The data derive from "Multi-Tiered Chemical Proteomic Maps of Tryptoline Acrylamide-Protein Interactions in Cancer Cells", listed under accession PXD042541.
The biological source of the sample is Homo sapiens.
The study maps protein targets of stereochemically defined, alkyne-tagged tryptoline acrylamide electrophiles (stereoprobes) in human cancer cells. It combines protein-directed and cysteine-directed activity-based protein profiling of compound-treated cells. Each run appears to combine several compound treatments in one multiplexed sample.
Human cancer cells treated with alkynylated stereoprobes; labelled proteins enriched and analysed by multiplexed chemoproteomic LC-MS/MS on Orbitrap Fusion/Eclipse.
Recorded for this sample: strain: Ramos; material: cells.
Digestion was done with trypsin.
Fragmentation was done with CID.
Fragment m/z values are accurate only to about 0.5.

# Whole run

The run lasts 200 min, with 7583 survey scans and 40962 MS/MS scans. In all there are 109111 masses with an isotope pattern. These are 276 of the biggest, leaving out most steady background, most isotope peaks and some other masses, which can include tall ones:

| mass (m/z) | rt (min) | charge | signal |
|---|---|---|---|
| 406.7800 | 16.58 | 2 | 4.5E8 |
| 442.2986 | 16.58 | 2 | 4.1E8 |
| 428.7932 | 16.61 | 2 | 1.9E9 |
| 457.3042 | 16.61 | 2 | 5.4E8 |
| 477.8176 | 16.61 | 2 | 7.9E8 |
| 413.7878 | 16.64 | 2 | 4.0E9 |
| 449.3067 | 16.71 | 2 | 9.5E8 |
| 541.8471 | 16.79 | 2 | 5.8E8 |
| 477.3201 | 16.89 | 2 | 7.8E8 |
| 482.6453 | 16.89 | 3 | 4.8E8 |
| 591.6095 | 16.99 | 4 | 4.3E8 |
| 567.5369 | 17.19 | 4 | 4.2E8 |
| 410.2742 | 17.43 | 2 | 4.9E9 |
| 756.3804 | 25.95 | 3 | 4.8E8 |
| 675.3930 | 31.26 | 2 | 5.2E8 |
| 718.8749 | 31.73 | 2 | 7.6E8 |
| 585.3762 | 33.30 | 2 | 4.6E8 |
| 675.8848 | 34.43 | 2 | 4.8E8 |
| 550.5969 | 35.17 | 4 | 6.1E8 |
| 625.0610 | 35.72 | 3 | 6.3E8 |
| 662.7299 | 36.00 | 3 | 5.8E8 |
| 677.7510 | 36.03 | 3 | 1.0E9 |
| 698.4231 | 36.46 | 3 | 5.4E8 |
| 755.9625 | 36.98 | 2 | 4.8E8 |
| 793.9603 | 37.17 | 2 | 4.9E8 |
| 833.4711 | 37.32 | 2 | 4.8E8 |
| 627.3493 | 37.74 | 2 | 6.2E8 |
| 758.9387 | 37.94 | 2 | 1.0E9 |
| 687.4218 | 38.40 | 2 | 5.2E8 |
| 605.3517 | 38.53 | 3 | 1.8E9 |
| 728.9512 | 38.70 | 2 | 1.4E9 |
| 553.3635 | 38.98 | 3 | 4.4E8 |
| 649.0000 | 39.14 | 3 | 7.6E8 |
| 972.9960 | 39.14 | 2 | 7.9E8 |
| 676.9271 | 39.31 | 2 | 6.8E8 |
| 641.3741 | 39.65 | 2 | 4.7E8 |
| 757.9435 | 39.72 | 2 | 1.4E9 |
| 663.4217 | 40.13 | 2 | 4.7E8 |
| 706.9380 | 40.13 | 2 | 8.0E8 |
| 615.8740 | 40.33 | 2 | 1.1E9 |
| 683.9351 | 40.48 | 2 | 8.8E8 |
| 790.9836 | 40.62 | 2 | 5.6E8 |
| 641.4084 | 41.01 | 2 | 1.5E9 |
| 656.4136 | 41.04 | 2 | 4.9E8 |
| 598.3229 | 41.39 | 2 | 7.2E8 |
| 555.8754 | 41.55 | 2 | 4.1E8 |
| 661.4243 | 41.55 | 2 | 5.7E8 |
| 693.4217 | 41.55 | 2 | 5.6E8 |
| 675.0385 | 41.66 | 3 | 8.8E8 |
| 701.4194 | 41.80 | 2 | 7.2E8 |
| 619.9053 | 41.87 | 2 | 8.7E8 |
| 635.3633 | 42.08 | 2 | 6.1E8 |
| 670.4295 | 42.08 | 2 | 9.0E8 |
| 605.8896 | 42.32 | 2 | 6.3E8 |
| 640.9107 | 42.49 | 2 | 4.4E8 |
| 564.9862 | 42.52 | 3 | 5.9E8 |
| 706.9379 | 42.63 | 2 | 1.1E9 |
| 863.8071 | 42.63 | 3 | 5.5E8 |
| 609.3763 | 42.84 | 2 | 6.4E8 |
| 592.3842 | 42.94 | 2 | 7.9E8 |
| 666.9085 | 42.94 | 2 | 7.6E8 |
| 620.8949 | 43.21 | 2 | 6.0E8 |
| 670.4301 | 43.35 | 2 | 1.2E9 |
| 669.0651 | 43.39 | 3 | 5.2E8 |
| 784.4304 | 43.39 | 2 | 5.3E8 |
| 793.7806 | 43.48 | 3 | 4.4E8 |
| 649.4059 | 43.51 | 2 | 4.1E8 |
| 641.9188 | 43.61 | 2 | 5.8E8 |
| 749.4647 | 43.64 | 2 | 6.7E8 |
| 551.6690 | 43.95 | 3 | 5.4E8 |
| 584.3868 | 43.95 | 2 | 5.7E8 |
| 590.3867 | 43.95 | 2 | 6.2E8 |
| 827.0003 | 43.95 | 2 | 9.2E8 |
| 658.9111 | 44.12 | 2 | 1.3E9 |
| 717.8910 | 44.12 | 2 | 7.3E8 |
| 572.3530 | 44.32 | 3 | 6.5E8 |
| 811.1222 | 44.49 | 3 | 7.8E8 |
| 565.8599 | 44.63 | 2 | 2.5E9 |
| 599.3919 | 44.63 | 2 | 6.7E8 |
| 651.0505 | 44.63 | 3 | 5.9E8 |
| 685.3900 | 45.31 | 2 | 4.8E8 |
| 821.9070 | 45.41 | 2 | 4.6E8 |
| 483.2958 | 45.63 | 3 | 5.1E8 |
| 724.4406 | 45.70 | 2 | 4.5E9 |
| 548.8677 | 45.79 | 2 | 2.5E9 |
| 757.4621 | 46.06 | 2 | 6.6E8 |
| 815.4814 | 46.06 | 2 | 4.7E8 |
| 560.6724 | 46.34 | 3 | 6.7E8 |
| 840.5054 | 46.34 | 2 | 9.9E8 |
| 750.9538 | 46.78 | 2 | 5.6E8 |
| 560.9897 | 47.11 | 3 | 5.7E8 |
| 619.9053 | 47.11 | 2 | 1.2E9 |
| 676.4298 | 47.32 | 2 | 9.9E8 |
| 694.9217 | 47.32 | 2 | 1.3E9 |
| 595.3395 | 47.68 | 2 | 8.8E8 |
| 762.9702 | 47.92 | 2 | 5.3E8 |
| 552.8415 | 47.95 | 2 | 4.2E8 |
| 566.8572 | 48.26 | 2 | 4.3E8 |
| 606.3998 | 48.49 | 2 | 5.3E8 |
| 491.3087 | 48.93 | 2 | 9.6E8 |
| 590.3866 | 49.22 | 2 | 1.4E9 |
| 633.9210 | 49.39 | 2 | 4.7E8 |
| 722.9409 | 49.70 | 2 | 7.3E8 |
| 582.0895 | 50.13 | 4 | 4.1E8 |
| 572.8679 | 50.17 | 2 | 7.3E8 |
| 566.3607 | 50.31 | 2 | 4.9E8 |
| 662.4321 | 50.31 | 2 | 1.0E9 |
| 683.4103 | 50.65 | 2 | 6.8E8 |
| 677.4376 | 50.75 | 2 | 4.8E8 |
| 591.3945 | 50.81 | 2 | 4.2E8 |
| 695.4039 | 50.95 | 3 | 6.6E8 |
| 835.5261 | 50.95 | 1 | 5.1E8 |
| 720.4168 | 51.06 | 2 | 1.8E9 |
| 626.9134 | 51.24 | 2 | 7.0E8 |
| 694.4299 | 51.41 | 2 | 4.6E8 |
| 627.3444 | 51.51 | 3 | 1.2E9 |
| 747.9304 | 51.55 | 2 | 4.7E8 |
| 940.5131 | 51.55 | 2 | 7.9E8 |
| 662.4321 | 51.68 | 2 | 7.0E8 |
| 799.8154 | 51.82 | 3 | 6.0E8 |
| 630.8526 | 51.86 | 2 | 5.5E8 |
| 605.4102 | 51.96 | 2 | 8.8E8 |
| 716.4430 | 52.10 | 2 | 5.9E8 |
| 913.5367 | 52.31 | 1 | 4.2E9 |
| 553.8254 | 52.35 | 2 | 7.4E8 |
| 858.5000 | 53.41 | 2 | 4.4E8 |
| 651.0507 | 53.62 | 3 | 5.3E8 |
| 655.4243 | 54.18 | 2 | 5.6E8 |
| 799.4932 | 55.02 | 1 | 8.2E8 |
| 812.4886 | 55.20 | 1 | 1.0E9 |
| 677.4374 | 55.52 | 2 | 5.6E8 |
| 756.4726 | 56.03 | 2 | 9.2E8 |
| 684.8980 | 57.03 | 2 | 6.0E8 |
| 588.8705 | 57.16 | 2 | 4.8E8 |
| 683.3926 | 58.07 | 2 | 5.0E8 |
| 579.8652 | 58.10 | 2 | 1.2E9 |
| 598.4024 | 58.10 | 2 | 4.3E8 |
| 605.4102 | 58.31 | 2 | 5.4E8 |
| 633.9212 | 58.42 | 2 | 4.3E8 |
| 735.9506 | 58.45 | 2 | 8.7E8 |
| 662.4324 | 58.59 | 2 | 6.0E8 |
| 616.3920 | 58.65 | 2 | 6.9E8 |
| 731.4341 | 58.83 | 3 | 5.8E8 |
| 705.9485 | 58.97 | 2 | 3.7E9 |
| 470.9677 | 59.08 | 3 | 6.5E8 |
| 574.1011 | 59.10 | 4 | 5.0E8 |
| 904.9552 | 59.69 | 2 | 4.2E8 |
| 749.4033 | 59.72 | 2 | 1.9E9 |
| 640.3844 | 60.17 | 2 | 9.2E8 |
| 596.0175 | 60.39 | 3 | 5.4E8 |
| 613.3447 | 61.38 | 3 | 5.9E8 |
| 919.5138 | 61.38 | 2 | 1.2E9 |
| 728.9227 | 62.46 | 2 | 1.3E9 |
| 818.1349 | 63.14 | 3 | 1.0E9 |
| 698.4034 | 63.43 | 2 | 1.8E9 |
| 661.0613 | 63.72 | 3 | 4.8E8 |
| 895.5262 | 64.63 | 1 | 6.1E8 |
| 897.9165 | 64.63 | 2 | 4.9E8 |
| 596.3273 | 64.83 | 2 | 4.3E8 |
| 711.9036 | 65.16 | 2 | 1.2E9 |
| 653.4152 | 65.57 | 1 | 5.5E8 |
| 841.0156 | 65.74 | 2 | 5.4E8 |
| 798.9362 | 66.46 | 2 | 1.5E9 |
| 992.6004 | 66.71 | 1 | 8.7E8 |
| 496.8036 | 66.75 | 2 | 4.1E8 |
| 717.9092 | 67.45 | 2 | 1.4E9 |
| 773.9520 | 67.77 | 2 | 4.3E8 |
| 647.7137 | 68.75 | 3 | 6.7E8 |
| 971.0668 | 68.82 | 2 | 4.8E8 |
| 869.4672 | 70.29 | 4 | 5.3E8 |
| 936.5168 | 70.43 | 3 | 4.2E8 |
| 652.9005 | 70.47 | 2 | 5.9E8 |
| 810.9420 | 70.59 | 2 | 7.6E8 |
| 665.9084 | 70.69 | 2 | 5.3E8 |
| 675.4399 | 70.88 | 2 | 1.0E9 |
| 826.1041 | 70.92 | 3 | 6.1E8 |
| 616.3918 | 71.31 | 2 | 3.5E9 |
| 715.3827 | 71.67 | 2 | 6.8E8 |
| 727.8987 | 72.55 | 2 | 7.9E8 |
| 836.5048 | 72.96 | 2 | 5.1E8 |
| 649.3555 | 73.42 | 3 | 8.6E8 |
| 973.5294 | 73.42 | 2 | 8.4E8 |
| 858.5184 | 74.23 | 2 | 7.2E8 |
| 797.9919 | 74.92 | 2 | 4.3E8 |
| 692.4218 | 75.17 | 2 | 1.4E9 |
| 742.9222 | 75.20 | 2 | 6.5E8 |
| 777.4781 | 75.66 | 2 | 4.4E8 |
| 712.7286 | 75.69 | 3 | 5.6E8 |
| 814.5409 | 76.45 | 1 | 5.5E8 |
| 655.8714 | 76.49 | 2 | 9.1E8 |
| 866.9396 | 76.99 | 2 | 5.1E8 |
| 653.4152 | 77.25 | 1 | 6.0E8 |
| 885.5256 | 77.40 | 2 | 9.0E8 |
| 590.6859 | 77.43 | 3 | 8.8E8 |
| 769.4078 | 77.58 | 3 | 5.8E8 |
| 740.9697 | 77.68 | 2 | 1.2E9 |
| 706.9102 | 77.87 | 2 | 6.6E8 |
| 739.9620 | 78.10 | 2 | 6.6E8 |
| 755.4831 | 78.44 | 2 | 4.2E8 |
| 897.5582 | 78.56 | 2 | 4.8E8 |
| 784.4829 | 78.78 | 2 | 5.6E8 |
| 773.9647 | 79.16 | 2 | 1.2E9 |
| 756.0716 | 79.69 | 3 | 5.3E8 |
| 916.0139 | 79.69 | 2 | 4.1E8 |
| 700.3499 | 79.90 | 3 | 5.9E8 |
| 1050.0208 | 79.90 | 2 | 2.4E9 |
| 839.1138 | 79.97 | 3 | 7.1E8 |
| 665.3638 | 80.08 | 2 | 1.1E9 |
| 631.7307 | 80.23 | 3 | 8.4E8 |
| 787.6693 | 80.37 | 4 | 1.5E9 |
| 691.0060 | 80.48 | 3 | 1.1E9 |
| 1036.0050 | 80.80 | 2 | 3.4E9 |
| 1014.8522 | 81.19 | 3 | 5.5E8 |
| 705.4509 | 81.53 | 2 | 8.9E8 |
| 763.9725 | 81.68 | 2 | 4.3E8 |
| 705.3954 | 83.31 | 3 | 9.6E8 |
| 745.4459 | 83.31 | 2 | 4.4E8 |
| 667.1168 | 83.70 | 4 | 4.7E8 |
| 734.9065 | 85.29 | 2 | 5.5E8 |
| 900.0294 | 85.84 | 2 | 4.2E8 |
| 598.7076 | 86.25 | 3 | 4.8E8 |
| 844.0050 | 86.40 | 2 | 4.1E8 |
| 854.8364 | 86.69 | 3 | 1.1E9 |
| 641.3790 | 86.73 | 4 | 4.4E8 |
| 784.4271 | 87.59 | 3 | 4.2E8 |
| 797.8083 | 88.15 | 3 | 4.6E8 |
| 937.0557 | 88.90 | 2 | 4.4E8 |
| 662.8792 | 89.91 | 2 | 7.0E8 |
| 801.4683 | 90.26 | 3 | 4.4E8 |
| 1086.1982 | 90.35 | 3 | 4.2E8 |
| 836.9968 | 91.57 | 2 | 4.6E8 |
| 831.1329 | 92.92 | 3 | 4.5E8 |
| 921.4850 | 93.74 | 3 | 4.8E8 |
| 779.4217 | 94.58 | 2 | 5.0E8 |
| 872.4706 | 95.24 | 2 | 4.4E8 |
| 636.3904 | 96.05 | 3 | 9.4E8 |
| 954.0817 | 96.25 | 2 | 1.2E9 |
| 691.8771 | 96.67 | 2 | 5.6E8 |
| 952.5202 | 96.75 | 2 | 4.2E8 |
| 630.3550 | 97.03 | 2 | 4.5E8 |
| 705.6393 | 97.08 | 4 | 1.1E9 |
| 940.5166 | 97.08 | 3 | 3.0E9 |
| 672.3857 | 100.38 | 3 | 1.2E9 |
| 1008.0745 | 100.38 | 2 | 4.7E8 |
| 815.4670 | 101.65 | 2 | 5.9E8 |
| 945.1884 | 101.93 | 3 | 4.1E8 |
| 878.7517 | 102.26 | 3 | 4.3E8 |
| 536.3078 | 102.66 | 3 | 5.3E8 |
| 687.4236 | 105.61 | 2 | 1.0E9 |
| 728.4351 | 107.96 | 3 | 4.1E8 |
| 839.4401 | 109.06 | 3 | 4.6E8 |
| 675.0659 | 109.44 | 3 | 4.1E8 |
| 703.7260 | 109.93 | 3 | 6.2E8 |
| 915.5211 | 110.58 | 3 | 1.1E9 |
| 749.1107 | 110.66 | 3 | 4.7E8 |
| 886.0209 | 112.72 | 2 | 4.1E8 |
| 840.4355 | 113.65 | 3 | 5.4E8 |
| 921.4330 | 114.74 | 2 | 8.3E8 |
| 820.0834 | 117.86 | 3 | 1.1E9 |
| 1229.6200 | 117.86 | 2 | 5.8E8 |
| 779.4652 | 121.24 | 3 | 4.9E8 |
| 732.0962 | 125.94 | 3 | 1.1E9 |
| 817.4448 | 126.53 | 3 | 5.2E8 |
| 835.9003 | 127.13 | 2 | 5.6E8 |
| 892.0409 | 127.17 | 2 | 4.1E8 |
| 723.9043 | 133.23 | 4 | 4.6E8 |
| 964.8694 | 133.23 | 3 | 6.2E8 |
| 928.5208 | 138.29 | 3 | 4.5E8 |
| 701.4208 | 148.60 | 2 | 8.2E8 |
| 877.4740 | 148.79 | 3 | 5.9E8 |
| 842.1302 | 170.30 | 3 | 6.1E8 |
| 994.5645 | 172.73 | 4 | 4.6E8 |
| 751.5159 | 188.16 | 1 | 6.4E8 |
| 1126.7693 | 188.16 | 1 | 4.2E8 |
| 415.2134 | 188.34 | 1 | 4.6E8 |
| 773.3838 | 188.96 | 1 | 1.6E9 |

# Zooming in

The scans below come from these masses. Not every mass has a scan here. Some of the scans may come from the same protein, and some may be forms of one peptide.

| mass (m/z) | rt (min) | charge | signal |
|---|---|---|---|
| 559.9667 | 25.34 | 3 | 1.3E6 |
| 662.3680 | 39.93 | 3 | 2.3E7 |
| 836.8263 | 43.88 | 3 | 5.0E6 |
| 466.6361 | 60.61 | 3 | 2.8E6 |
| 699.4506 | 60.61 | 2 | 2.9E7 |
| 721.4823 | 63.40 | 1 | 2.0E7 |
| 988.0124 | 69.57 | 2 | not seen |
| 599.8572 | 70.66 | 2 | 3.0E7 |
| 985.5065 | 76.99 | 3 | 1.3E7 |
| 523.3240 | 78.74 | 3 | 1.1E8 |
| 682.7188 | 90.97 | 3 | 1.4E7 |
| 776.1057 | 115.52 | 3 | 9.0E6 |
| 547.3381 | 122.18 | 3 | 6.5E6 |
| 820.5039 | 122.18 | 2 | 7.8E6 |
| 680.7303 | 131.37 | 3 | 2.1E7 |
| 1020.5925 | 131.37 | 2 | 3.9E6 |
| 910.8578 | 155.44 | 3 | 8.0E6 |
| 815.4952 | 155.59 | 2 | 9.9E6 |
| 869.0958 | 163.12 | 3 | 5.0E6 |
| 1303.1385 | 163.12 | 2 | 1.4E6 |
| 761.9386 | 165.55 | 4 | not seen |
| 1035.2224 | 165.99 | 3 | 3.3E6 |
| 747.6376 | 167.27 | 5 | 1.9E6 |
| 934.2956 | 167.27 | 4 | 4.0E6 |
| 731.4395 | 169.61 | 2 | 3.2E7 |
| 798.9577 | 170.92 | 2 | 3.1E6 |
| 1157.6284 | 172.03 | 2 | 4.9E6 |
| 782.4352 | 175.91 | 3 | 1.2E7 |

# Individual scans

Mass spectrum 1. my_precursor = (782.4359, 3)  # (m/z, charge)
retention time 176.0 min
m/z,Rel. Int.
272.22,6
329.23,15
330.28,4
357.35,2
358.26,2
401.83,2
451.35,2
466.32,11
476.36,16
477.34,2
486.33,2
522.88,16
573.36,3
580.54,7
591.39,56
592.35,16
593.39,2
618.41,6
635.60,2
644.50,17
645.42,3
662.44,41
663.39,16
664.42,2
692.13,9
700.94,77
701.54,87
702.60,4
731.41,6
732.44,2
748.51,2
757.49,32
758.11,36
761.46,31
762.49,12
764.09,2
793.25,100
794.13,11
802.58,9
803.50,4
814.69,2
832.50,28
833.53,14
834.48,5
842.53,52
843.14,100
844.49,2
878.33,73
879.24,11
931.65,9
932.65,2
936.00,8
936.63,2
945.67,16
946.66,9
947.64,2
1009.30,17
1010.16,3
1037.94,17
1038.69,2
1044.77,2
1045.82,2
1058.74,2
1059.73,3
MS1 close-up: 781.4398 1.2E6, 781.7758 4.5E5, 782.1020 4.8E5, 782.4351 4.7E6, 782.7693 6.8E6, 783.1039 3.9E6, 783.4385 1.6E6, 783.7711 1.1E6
Best match: [+304.2071]-GNAALAELDQLLAVADFGPR, confident, 99%
Interpreted peaks: y2 (272.22) | y3 (329.23) | b7++ (466.32) | y4 or b2 (476.36) | b8++ (522.88) | y5-H2O (573.36) | y5 (591.39) | y5 M+1 (592.35) | b4 (618.41) | b10++ or y6-H2O (644.50) | y6 (662.44) | y6 M+1 (663.39) | b11-H2O++ (692.13) | b11++ (700.94) | b5 (731.41) | b5 M+1 (732.44) | b12++ (757.49) | y7 (761.46) | y7 M+1 (762.49) | b13++ (793.25) | b6 (802.58) | b6 M+1 (803.50) | y8 (832.50) | y8 M+1 (833.53) | b14++ (842.53) | b15++ (878.33) | b7 (931.65) | b7 M+1 (932.65) | y9 (945.67) | y9 M+1 (946.66) | b17++ (1009.30) | b18++ (1037.94) | b8 (1044.77) | y10 (1058.74)

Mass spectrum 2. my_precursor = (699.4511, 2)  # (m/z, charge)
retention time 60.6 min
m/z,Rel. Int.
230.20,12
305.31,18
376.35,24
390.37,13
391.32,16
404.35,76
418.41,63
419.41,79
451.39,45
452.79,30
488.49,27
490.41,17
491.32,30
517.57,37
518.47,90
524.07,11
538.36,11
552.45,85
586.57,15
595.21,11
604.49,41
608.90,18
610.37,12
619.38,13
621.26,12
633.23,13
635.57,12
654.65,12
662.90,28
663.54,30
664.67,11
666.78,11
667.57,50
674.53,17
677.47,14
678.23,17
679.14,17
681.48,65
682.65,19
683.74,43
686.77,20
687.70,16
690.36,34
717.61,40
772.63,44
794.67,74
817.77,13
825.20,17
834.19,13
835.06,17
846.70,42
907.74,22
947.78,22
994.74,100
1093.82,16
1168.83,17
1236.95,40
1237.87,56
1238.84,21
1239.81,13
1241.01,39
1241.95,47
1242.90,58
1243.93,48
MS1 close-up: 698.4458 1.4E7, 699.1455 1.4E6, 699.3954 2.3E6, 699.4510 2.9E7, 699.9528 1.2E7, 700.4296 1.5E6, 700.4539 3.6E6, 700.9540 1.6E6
Best match: [+304.2071]-VSIIETK[+304.2071], confident, 99%
Interpreted peaks: a1 (376.35) | b1 (404.35) | y1 (451.39) | b2 (491.32) | y2 (552.45) | b3-H2O (586.57) | b3 (604.49) | y3-H2O (663.54) | y3-H2O M+1 (664.67) | y3 (681.48) | y3 M+1 (682.65) | p-H2O++ (690.36) | b4 (717.61) | y4 (794.67) | b5 (846.70) | y5 (907.74) | b6 (947.78) | y6 (994.74)

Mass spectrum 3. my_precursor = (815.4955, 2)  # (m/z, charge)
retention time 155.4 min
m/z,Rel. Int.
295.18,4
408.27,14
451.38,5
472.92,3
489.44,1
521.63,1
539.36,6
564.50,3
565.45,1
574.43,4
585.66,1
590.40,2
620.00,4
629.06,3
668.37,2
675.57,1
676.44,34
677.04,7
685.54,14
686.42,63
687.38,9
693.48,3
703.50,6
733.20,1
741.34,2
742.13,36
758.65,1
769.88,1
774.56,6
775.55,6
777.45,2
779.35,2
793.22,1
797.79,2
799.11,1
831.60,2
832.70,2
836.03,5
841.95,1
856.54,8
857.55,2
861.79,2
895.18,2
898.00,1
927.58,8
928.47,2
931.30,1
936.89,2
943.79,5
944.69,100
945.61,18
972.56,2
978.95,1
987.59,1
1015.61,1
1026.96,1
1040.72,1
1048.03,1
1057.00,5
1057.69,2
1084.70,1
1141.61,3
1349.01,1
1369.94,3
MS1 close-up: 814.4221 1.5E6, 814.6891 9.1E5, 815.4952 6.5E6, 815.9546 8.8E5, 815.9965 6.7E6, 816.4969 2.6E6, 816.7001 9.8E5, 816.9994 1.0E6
Best match: [+304.2071]-AITIAGIPQSIIE, confident, 99%
Interpreted peaks: y6-H2O (668.37) | b4-H2O (685.54) | y6 (686.42) | y6 M+1 (687.38) | b4 (703.50) | b5 (774.56) | b6 (831.60) | b6 M+1 (832.70) | y8 (856.54) | y8 M+1 (857.55) | y9 (927.58) | y9 M+1 (928.47) | b7 (944.69) | b7 M+1 (945.61) | y11 (1141.61) | b11 (1369.94)

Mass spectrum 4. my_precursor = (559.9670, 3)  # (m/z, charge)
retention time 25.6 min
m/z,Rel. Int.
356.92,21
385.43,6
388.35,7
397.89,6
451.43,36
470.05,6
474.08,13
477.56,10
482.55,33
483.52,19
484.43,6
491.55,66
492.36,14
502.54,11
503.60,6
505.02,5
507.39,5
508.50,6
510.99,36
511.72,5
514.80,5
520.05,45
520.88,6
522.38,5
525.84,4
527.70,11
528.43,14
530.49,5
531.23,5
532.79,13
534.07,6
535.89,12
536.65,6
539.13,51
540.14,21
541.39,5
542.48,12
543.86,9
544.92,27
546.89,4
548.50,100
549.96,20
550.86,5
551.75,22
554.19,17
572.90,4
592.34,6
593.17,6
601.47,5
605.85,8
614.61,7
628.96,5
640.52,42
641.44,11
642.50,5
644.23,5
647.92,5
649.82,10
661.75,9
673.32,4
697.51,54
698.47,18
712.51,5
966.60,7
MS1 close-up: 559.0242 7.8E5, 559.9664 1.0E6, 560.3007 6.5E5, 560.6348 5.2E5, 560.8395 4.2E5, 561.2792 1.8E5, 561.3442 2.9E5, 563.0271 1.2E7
Best match: not identified

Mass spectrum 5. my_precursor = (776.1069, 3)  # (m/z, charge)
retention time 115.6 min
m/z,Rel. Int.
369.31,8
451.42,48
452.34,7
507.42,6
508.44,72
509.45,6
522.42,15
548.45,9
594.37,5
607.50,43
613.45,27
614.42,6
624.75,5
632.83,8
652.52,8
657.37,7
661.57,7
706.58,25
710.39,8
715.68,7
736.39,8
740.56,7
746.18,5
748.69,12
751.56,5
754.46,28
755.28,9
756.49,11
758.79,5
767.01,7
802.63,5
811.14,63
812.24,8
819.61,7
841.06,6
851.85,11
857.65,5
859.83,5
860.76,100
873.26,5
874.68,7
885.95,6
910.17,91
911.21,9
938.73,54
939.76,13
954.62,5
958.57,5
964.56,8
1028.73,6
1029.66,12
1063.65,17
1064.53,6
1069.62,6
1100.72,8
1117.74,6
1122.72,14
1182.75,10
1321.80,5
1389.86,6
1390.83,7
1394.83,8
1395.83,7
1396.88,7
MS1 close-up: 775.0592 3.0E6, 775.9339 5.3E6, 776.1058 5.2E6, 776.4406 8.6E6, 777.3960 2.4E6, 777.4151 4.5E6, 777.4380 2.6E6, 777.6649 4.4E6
Best match: [+304.2071]-SATDADVVNSGWLVVGK[+304.2071], confident, 99%
Interpreted peaks: y1 (451.42) | y1 M+1 (452.34) | y2 (508.44) | y2 M+1 (509.45) | y3 (607.50) | b11-H2O++ (652.52) | y4 (706.58) | b12++ (754.46) | b13++ (811.14) | y5 (819.61) | b14++ (860.76) | b15++ (910.17) | b16++ (938.73) | b7 (964.56) | b8 (1063.65) | b8 M+1 (1064.53) | b11 (1321.80)

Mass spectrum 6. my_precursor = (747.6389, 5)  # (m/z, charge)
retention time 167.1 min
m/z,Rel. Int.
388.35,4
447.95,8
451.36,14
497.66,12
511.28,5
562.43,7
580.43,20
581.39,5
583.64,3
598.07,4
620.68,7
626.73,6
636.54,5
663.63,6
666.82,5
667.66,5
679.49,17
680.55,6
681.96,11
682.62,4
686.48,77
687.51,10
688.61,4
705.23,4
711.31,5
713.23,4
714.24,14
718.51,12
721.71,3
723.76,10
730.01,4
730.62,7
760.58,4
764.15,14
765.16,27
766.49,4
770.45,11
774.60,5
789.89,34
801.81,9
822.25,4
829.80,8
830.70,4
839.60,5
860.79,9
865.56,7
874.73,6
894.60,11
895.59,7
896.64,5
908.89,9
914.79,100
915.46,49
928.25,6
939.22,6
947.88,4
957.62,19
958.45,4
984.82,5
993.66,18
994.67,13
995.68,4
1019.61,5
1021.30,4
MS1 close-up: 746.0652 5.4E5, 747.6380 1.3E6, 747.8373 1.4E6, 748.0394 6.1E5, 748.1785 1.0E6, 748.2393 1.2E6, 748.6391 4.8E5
Best match: [+304.2071]-ALFEEVPELLTEAEK[+304.2071]K[+304.2071]EWVEK[+304.2071], confident, 99%
Interpreted peaks: y1 (451.36) | y2-H2O (562.43) | y2 (580.43) | y2 M+1 (581.39) | b3 (636.54) | y3 (679.49) | y3 M+1 (680.55) | y6++ (714.24) | b10++ (723.76) | y11+++ (764.15) | b11-H2O++ (765.16) | y12+++ (801.81) | y4 (865.56) | b5 (894.60) | b5 M+1 (895.59) | y15+++ (914.79) | b17+++ (957.62) | b6 (993.66)

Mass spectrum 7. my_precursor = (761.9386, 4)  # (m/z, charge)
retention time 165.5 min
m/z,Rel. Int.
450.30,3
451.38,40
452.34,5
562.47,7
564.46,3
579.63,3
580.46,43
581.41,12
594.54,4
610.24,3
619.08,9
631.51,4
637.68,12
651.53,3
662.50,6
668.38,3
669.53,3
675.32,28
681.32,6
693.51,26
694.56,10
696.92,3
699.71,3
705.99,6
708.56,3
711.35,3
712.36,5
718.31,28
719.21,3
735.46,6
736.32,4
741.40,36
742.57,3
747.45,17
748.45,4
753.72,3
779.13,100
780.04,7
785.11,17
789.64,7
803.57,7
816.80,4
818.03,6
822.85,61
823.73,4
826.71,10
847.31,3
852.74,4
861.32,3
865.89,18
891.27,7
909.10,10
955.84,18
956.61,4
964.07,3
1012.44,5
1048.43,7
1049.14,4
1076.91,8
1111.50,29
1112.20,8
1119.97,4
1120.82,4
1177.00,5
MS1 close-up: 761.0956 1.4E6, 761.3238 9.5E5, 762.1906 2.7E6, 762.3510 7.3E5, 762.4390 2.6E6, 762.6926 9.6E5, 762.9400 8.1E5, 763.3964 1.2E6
Best match: [+304.2071]-EK[+304.2071]EQLSSLQEELESLLEK[+304.2071], confident, 99%
Interpreted peaks: y1 (451.38) | y1 M+1 (452.34) | y2 (580.46) | y2 M+1 (581.41) | b5++ (619.08) | y3 (693.51) | y3 M+1 (694.56) | b9++ (826.71) | b11++ (955.84) | b13++ (1076.91) | b14-H2O++ or b14-NH3++ (1111.50)

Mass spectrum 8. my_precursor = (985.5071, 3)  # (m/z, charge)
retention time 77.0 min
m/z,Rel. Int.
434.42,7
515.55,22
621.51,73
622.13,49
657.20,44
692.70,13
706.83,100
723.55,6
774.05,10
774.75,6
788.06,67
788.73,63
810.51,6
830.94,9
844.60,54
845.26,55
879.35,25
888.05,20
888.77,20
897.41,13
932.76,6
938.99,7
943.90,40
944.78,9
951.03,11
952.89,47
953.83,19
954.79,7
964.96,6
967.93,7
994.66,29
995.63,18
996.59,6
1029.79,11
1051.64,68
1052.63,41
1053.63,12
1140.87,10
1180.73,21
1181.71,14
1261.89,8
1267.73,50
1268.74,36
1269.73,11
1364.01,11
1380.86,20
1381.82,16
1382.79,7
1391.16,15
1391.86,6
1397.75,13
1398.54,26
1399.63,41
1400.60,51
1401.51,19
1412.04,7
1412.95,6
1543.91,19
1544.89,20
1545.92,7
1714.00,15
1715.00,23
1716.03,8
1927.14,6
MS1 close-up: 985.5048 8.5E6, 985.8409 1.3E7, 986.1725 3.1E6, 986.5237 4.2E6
Best match: [+304.2071]-EK[+304.2071]YPDAVYLSEGPSSC[+57.0215]SMGIR, confident, 99%
Interpreted peaks: b1 (434.42) | b3++ (515.55) | b5++ (621.51) | b6++ (657.20) | b7++ (706.83) | y6 (723.55) | b8++ (788.06) | y7 (810.51) | b9++ (844.60) | b10-H2O++ (879.35) | b10++ (888.05) | b11-H2O++ (943.90) | b11++ (952.89) | y9 (994.66) | y9 M+1 (995.63) | b3 or b13++ (1029.79) | y10 (1051.64) | y10 M+1 (1052.63) | y11 (1180.73) | y11 M+1 (1181.71) | y12 (1267.73) | y12 M+1 (1268.74) | y13 (1380.86) | y13 M+1 (1381.82) | b20++ (1391.16) | b7 (1412.04) | b7 M+1 (1412.95) | y14 (1543.91) | y14 M+1 (1544.89) | y16 (1714.00)

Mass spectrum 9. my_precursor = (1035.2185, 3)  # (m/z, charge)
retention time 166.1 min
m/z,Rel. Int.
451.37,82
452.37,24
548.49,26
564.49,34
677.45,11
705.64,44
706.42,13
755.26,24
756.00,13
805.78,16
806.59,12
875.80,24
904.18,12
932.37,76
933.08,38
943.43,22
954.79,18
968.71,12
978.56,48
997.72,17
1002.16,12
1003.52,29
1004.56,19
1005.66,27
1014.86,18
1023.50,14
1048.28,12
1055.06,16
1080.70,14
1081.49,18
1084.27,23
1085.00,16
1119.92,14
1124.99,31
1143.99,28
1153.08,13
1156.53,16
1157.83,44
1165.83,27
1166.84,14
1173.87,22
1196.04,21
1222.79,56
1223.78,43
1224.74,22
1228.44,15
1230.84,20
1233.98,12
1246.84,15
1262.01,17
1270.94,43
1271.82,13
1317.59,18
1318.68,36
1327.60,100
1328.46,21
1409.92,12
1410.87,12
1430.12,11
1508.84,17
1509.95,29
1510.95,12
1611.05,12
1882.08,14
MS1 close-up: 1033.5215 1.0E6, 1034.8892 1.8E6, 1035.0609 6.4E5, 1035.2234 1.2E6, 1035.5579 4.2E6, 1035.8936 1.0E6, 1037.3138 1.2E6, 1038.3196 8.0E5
Best match: [+304.2071]-AEISN[+0.9840]AIDQYVTGTIGEDEDLIK[+304.2071], possible, 60%; or [+304.2071]-AEISNAIDQ[+0.9840]YVTGTIGEDEDLIK[+304.2071], unlikely, 15%; or something unlisted, unlikely, 25%
Positional isomers that this scan does not fully resolve.
Interpreted peaks for the first candidate: y1 (451.37) | y1 M+1 (452.37) | y2 (564.49) | b4 (705.64) | y7 (1165.83) | y7 M+1 (1166.84) | y8 (1222.79) | y8 M+1 (1223.78) | b9-NH3 (1230.84) | b21-H2O++ (1262.01) | b21++ (1270.94) | b22++ (1327.60) | b10 (1410.87) | b11 (1509.95) | b11 M+1 (1510.95) | b12 (1611.05) | b15 (1882.08)

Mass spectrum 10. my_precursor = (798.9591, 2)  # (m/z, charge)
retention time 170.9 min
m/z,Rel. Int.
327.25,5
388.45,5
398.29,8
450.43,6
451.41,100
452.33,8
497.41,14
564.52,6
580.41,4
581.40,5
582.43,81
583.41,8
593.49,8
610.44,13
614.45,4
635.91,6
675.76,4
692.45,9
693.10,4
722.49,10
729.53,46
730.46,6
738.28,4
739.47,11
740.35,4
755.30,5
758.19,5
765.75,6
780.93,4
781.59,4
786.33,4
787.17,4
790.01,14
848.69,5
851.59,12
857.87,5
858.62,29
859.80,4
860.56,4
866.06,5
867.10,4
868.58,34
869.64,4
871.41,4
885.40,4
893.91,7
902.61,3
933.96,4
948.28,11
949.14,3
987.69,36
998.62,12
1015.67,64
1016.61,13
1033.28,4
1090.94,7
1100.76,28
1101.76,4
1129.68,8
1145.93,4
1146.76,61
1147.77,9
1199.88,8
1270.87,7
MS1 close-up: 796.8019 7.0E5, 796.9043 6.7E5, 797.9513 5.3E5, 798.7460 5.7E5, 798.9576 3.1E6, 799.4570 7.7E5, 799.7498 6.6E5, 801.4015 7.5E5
Best match: NVIAVLEEFMK[+304.2071], confident, 99%
Interpreted peaks: b3 (327.25) | b4 (398.29) | y1 (451.41) | y1 M+1 (452.33) | b5 (497.41) | y2-H2O (564.52) | y2 (582.43) | y2 M+1 (583.41) | b6-NH3 (593.49) | b6 (610.44) | y8++ (635.91) | y9++ (692.45) | b7-NH3 (722.49) | y3 (729.53) | y3 M+1 (730.46) | b7 (739.47) | b7 M+1 (740.35) | p-H2O++ (790.01) | b8-NH3 (851.59) | y4 (858.62) | y4 M+1 (859.80) | b8 (868.58) | b8 M+1 (869.64) | y5 (987.69) | b9-NH3 (998.62) | b9 (1015.67) | b9 M+1 (1016.61) | y6 (1100.76) | y6 M+1 (1101.76) | b10-NH3 (1129.68) | b10 (1146.76) | b10 M+1 (1147.77) | y7 (1199.88) | y8 (1270.87)

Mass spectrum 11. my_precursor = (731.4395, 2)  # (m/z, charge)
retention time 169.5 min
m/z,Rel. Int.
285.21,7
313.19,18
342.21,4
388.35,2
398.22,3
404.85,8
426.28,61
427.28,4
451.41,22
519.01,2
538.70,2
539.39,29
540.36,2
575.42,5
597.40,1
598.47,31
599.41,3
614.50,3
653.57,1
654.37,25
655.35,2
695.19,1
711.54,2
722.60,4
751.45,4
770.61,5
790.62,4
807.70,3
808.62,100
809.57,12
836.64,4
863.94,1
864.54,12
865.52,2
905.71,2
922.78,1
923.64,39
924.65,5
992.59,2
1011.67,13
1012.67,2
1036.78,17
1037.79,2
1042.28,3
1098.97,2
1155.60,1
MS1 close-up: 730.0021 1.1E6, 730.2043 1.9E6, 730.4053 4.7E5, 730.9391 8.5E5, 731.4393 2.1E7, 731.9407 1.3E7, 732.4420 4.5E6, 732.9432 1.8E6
Best match: unknown

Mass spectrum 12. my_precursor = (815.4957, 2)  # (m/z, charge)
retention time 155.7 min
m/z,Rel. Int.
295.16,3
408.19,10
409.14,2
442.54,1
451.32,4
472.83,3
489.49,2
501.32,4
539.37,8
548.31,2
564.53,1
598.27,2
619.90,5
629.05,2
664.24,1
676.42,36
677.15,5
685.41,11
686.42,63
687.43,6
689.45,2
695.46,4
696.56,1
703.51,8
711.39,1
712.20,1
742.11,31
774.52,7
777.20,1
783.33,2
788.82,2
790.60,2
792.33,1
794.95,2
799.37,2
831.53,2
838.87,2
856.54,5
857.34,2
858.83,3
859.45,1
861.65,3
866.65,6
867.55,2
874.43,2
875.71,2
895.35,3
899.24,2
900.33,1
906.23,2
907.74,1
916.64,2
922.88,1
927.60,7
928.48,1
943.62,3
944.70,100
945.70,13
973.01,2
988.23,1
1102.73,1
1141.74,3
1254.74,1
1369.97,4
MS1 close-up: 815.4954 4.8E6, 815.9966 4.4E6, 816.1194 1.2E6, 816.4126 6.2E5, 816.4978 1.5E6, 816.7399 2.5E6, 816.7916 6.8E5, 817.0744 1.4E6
The same precursor as scan 3 and at about the same time. Shared peaks include scan 3's b4, b5, b7, b11, y6, y8 and y9.
Best match: [+304.2071]-AITIAGIPQSIIE, confident, 99%
Interpreted peaks: b4-H2O (685.41) | y6 (686.42) | y6 M+1 (687.43) | b4 (703.51) | b5 (774.52) | y8 (856.54) | y8 M+1 (857.34) | a7 (916.64) | y9 (927.60) | y9 M+1 (928.48) | b7 (944.70) | b7 M+1 (945.70) | b11 (1369.97)

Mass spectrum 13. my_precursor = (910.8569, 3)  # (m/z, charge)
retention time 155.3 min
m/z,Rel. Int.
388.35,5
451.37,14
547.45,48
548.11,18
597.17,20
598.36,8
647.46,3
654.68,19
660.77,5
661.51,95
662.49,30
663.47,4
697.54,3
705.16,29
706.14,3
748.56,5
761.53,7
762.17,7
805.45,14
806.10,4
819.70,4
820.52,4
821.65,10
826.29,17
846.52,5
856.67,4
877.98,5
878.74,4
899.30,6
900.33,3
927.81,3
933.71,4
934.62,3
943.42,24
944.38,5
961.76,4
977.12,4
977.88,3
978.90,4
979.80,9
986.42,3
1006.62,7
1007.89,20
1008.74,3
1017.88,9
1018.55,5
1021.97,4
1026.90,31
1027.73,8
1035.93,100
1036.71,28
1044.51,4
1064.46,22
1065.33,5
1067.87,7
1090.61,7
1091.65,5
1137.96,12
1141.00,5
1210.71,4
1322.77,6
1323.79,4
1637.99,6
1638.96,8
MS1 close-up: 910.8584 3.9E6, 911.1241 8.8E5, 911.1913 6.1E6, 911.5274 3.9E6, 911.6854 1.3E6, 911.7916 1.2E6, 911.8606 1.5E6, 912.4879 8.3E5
Best match: LDDLFLESFEITDVK[+304.2071]PLK[+304.2071], confident, 99%
Interpreted peaks: y1 (451.37) | y4++ or y2-NH3 (547.45) | y5++ (597.17) | y6++ (654.68) | y3 (661.51) | y3 M+1 (662.49) | y7++ (705.16) | y9++ (826.29) | b7 (846.52) | y11++ (943.42) | y12++ (1007.89) | b15-H2O++ or b15-NH3++ (1026.90) | b15++ (1035.93) | y13++ (1064.46) | y14++ (1137.96) | b11 (1322.77) | b11 M+1 (1323.79) | b14 (1637.99)

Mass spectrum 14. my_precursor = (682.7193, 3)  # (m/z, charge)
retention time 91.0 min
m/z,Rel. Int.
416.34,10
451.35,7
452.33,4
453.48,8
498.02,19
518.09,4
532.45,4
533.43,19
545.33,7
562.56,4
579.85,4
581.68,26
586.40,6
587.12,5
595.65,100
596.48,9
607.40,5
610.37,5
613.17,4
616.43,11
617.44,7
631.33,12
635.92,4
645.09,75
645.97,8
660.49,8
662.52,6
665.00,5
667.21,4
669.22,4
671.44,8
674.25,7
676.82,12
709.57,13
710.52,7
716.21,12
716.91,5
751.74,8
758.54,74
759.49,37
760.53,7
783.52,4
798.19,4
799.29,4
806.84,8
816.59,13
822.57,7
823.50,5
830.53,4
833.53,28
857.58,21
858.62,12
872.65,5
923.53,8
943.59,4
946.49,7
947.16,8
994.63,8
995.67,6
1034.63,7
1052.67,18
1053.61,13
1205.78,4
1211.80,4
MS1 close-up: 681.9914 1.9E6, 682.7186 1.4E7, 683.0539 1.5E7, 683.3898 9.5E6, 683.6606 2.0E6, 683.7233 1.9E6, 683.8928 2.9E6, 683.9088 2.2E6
Best match: [+304.2071]-FGTVLTEHVAAAELGAR, confident, 99%
Interpreted peaks: y4 (416.34) | y10++ (498.02) | y5 (545.33) | y11++ (562.56) | b8++ (595.65) | b3 (610.37) | y6 (616.43) | b9++ (645.09) | b10-H2O++ (671.44) | p-H2O+++ (676.82) | b4 (709.57) | b4 M+1 (710.52) | b11++ (716.21) | b12++ (751.74) | y8 (758.54) | y8 M+1 (759.49) | y16++ (798.19) | b5 (822.57) | b5 M+1 (823.50) | y9 (857.58) | y9 M+1 (858.62) | b14++ (872.65) | b6 (923.53) | y10 (994.63) | y10 M+1 (995.67) | b7-H2O (1034.63) | b7 (1052.67) | b7 M+1 (1053.61)

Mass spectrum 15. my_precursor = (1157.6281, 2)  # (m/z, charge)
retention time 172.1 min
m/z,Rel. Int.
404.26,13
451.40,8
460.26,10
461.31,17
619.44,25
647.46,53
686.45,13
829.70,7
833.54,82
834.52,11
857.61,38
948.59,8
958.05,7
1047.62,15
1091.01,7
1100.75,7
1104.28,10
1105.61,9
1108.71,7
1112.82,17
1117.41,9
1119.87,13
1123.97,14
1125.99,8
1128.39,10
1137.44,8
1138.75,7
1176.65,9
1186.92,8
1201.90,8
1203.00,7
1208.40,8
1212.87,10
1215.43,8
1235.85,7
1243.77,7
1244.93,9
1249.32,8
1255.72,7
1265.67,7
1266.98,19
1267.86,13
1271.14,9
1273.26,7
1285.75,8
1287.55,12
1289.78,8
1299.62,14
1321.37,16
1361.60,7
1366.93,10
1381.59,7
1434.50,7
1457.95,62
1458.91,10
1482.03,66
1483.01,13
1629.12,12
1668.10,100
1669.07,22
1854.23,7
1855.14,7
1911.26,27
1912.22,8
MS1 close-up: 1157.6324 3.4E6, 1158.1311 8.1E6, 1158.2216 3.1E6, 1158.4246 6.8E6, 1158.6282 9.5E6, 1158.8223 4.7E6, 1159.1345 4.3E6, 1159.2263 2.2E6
Best match: [+304.2071]-VGWPLPAIEVDFPEGIDR, confident, 99%
Interpreted peaks: b1 (404.26) | y4 (460.26) | b2 (461.31) | a3 (619.44) | b3 (647.46) | y6 (686.45) | a5 (829.70) | y7 (833.54) | y7 M+1 (834.52) | b5 (857.61) | y8 (948.59) | y9 (1047.62) | b8 (1138.75) | y10 (1176.65) | y11 (1289.78) | b10 (1366.93) | y13 (1457.95) | y13 M+1 (1458.91) | b11 (1482.03) | b11 M+1 (1483.01) | b12 (1629.12) | y15 (1668.10) | y15 M+1 (1669.07) | y16 (1854.23) | y17 (1911.26)

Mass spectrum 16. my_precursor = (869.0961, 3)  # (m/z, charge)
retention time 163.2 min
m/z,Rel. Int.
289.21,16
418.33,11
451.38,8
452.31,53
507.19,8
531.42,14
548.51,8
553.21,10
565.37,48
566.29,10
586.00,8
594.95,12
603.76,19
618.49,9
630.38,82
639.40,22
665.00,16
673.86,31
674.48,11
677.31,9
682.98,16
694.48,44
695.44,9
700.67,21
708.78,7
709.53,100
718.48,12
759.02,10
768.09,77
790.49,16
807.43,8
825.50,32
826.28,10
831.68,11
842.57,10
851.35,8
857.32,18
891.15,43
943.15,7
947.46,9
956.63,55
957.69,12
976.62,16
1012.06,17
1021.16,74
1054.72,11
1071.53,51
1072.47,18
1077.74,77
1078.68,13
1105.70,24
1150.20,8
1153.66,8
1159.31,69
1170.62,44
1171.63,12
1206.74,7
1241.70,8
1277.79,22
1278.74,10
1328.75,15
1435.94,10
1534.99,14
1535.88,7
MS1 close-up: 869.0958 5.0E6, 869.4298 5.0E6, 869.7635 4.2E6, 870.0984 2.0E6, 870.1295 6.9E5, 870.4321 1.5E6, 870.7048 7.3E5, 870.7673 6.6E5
Best match: [+304.2071]-LLSN[+0.9840]GWETASAVDMMELYNR, probable, 95%
Interpreted peaks: y2 (289.21) | b1 (418.33) | y3 (452.31) | b2 (531.42) | y4-NH3 (548.51) | y4 (565.37) | y4 M+1 (566.29) | y9++ (586.00) | b3 (618.49) | b9++ (639.40) | y11++ (665.00) | b10-H2O++ (673.86) | b10++ (682.98) | y5 (694.48) | y5 M+1 (695.44) | y12++ (700.67) | b11-H2O++ (709.53) | b11++ (718.48) | b12-H2O++ (759.02) | b12++ (768.09) | b5 (790.49) | y6 (825.50) | b14++ (891.15) | b15-H2O++ (947.46) | y7 or b15++ (956.63) | b6 (976.62) | b16-H2O++ (1012.06) | b16++ (1021.16) | y8 (1071.53) | y8 M+1 (1072.47) | b17++ (1077.74) | b7 (1105.70) | b18-H2O++ (1150.20) | y9-NH3 (1153.66) | b18++ (1159.31) | y9 (1170.62) | y9 M+1 (1171.63) | b8 (1206.74) | y10 (1241.70) | b9 (1277.79) | b9 M+1 (1278.74) | y11 (1328.75) | b11 (1435.94) | b12 (1534.99) | b12 M+1 (1535.88)

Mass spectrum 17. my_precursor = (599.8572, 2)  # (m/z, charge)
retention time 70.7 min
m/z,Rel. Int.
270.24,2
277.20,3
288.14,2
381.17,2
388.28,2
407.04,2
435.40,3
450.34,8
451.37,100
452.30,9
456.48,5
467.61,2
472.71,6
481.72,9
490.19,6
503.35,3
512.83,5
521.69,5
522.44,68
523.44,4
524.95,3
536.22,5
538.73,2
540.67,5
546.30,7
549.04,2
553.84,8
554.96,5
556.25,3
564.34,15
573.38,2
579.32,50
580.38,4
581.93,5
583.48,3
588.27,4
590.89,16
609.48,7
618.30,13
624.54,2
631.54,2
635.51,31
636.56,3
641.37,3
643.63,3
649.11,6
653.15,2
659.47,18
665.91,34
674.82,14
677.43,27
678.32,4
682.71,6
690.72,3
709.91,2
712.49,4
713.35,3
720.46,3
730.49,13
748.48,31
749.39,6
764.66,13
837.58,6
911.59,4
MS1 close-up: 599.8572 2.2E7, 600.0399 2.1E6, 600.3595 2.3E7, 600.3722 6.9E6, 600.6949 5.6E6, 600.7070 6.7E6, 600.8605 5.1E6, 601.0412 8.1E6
Best match: SSLFELAK[+304.2071], confident, 99%
Interpreted peaks: b3-H2O (270.24) | b3 (288.14) | b4 (435.40) | y1 (451.37) | y1 M+1 (452.30) | y2 (522.44) | y2 M+1 (523.44) | b5-H2O (546.30) | b5 (564.34) | p-H2O++ (590.89) | y3 (635.51) | y3 M+1 (636.56) | b6-H2O (659.47) | b6 (677.43) | b6 M+1 (678.32) | a7 (720.46) | b7-H2O (730.49) | b7 (748.48) | b7 M+1 (749.39) | y4 (764.66) | y5 (911.59)

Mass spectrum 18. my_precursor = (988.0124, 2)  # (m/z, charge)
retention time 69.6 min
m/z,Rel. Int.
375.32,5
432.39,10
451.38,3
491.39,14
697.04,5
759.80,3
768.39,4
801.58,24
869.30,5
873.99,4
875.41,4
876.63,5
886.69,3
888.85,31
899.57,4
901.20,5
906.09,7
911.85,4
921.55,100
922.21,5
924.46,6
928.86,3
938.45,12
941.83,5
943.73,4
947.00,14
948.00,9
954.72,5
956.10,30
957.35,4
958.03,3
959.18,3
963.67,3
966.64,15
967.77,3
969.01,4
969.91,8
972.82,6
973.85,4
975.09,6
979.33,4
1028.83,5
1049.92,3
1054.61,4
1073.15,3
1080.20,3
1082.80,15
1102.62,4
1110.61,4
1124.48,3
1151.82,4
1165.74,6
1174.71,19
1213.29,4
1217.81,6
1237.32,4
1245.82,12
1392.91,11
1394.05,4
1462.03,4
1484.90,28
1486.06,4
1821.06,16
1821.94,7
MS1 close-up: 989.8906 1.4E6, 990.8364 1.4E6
Best match: [+304.2071]-GEPGRPALYFC[+47.9847]GSIR, probable, 90%
Interpreted peaks: y3 (375.32) | y4 (432.39) | b2 (491.39) | b5 (801.58) | y7-H2O (875.41) | b8 (1082.80) | y10 (1174.71) | a9 (1217.81) | b9 (1245.82) | b10 (1392.91) | b10 M+1 (1394.05) | y13 (1484.90) | y13 M+1 (1486.06)

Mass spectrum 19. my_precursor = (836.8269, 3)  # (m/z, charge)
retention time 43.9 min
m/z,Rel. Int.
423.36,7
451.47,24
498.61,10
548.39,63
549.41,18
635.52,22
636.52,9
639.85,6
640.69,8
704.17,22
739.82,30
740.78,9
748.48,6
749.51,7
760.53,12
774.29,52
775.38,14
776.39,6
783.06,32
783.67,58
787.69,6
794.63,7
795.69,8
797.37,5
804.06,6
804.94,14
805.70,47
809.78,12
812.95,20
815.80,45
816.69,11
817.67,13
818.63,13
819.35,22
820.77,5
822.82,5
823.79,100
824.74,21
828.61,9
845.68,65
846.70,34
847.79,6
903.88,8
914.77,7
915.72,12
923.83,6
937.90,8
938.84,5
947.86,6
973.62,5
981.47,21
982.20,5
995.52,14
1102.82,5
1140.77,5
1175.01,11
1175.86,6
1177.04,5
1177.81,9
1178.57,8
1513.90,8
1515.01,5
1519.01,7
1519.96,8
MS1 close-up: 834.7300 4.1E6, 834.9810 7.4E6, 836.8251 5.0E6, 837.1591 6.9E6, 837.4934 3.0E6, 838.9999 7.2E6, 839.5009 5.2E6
Best match: [+304.2071]-EK[+304.2071]EPGEQASVPLSPK[+304.2071], confident, 99%
Interpreted peaks: y5++ (423.36) | y1 (451.47) | b3++ (498.61) | y2 (548.39) | y2 M+1 (549.41) | y3 (635.52) | y3 M+1 (636.52) | b7++ (704.17) | b8++ (739.82) | b9-H2O++ (774.29) | b9++ (783.06) | b10-H2O++ (823.79) | y5-NH3 (828.61) | y5 (845.68) | y5 M+1 (846.70) | b12++ (937.90) | b13++ (981.47) | y8 (1102.82) | y12 (1513.90) | y12 M+1 (1515.01)

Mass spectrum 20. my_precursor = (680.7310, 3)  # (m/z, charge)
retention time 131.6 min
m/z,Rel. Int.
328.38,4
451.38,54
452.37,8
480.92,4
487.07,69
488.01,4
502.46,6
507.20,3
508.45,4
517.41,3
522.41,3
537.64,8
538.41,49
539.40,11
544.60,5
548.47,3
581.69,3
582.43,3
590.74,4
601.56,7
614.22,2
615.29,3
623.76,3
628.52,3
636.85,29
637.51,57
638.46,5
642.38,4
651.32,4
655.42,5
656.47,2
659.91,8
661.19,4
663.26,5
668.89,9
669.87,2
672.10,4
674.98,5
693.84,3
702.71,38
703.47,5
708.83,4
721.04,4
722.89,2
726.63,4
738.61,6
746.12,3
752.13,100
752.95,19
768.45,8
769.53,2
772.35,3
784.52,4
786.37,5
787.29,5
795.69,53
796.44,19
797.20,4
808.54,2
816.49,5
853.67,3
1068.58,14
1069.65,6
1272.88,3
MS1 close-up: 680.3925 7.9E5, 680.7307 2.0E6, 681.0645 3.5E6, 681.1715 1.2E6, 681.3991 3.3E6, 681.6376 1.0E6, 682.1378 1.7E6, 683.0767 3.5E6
Best match: [+304.2071]-GIVEQEIQAMVSK[+304.2071], probable, 90%
Interpreted peaks: y1 (451.38) | y1 M+1 (452.37) | b6++ (480.92) | y2 (538.41) | y2 M+1 (539.40) | b9++ (636.85) | y3 (637.51) | y3 M+1 (638.46) | b10++ (702.71) | b11++ (752.13) | y4 (768.45) | y4 M+1 (769.53) | b12++ (795.69) | b9 (1272.88)

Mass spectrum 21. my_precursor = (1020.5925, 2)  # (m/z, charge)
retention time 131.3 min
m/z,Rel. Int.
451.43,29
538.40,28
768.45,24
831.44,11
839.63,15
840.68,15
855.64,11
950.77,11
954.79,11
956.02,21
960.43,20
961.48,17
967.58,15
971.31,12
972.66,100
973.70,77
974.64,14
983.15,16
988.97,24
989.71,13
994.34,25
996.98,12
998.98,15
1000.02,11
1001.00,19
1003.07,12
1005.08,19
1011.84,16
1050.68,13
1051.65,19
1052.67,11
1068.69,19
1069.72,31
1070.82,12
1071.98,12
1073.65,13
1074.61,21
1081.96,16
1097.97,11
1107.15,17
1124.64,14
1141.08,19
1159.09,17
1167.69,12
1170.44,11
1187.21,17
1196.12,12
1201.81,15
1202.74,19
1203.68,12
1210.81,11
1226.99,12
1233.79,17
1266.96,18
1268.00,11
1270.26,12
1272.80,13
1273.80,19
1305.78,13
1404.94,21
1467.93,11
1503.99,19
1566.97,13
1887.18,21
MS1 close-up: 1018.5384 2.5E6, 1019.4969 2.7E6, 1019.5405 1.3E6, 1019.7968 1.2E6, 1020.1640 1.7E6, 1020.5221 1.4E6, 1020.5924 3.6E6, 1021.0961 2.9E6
The same neutral mass as scan 20, in a different charge state and at about the same time. Recurring here: that scan's b9, y1, y2 and y4.
Best match: [+304.2071]-GIVEQEIQAMVSK[+304.2071], probable, 90%
Interpreted peaks: y1 (451.43) | y2 (538.40) | y4 (768.45) | b5 (831.44) | y5 (839.63) | b6 (960.43) | y6 (967.58) | p-H2O++ (1011.84) | b7 (1073.65) | b8 (1201.81) | b9 (1272.80)

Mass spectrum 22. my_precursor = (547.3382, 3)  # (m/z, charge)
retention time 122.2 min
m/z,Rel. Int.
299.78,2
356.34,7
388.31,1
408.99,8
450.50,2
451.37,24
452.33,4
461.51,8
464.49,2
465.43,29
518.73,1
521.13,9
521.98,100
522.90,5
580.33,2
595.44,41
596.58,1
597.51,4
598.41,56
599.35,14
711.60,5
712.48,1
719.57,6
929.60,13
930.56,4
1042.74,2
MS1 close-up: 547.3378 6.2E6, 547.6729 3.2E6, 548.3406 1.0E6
Best match: [+304.2071]-DAIDPLLFK[+304.2071], confident, 99%
Interpreted peaks: y3++ (356.34) | b5++ (408.99) | y1 (451.37) | y1 M+1 (452.33) | y5++ (461.51) | b6++ (465.43) | b7++ (521.98) | b8++ (595.44) | y2 (598.41) | y2 M+1 (599.35) | y3 (711.60) | y3 M+1 (712.48) | b4 (719.57) | b6 (929.60) | b6 M+1 (930.56) | b7 (1042.74)

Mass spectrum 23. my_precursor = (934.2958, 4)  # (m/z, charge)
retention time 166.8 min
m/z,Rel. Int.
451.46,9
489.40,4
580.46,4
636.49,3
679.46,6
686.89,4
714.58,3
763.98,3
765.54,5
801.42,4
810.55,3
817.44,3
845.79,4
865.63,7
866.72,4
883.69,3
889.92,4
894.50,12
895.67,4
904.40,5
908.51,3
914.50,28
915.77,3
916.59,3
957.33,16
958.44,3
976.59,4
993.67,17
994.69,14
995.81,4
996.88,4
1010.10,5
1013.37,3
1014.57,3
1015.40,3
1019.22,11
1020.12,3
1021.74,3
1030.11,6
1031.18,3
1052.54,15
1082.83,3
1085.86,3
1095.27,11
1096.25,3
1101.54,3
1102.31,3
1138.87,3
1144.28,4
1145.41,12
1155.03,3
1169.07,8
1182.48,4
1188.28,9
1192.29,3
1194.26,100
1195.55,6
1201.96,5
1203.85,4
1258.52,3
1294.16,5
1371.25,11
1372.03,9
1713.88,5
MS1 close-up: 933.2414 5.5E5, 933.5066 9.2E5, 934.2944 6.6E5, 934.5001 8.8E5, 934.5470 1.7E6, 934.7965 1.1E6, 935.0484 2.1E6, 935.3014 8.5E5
The same neutral mass as scan 6, in a different charge state and at about the same time. The peaks in common include scan 6's b3, b5, b6, b17+++, y1, y2, y3 and y4.
Best match: [+304.2071]-ALFEEVPELLTEAEK[+304.2071]K[+304.2071]EWVEK[+304.2071], confident, 99%
Interpreted peaks: y1 (451.46) | b2 (489.40) | y2 (580.46) | b3 (636.49) | y3 (679.46) | b4 (765.54) | y4 (865.63) | y4 M+1 (866.72) | b5 (894.50) | b5 M+1 (895.67) | b16+++ (914.50) | b17+++ (957.33) | b6 (993.67) | y5 (994.69) | y5 M+1 (995.81) | b19+++ (1052.54) | y11++ (1145.41) | y12++ (1201.96) | y13++ (1258.52) | y15++ or b16++ (1371.25)

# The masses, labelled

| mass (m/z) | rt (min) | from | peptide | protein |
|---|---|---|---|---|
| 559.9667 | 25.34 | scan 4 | unlabelled | - |
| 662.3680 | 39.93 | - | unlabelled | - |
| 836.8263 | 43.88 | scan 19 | [+304.2071]-EK[+304.2071]EPGEQASVPLSPK[+304.2071] | HTT |
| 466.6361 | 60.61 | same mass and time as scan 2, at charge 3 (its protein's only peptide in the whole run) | [+304.2071]-VSIIETK[+304.2071] | SENP2 (rests on one peptide) |
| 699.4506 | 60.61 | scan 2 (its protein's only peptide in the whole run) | [+304.2071]-VSIIETK[+304.2071] | SENP2 (rests on one peptide) |
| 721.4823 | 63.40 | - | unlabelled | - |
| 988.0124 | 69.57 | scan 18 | [+304.2071]-GEPGRPALYFC[+47.9847]GSIR | DNPH1 |
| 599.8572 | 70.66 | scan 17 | SSLFELAK[+304.2071] | SLC38A1 |
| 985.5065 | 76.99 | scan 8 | [+304.2071]-EK[+304.2071]YPDAVYLSEGPSSC[+57.0215]SMGIR | CENPP |
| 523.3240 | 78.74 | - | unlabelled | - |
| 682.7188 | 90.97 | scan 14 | [+304.2071]-FGTVLTEHVAAAELGAR | DNPH1 |
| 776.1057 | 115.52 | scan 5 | [+304.2071]-SATDADVVNSGWLVVGK[+304.2071] | GBF1 |
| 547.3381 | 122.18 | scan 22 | [+304.2071]-DAIDPLLFK[+304.2071] | BAZ1A |
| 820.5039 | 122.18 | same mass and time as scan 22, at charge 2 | [+304.2071]-DAIDPLLFK[+304.2071] | BAZ1A |
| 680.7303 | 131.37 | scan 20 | [+304.2071]-GIVEQEIQAMVSK[+304.2071] | HTT |
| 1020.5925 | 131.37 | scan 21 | [+304.2071]-GIVEQEIQAMVSK[+304.2071] | HTT |
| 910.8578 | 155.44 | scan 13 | LDDLFLESFEITDVK[+304.2071]PLK[+304.2071] | PNO1 |
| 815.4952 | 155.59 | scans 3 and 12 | [+304.2071]-AITIAGIPQSIIE | PCBP2 |
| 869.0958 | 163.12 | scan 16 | [+304.2071]-LLSN[+0.9840]GWETASAVDMMELYNR | LCMT1 |
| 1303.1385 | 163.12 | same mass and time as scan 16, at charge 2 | [+304.2071]-LLSN[+0.9840]GWETASAVDMMELYNR | LCMT1 |
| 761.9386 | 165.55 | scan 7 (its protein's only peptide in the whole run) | [+304.2071]-EK[+304.2071]EQLSSLQEELESLLEK[+304.2071] | TAF7 (rests on one peptide) |
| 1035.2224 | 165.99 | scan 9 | [+304.2071]-AEISN[+0.9840]AIDQYVTGTIGEDEDLIK[+304.2071] (uncertain) | ATIC, if the peptide is right |
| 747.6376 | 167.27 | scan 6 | [+304.2071]-ALFEEVPELLTEAEK[+304.2071]K[+304.2071]EWVEK[+304.2071] | ATIC |
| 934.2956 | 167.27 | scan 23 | [+304.2071]-ALFEEVPELLTEAEK[+304.2071]K[+304.2071]EWVEK[+304.2071] | ATIC |
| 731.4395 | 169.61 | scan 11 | unlabelled | - |
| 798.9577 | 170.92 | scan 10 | NVIAVLEEFMK[+304.2071] | C17orf75 |
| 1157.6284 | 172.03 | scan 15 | [+304.2071]-VGWPLPAIEVDFPEGIDR | DHX37 |
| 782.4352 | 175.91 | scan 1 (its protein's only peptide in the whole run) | [+304.2071]-GNAALAELDQLLAVADFGPR | RBFA (rests on one peptide) |

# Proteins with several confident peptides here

- Scans 14 and 18: 2 peptides of 5-hydroxymethyl-dUMP N-hydrolase (DNPH1, O43598). These scans cover residues 16-30 and 49-65 of its 174 residues.
- Scans 19, 20 and 21: 2 peptides of Huntingtin (HTT, P42858). These scans cover residues 1187-1201 and 2552-2564 of its 3142 residues.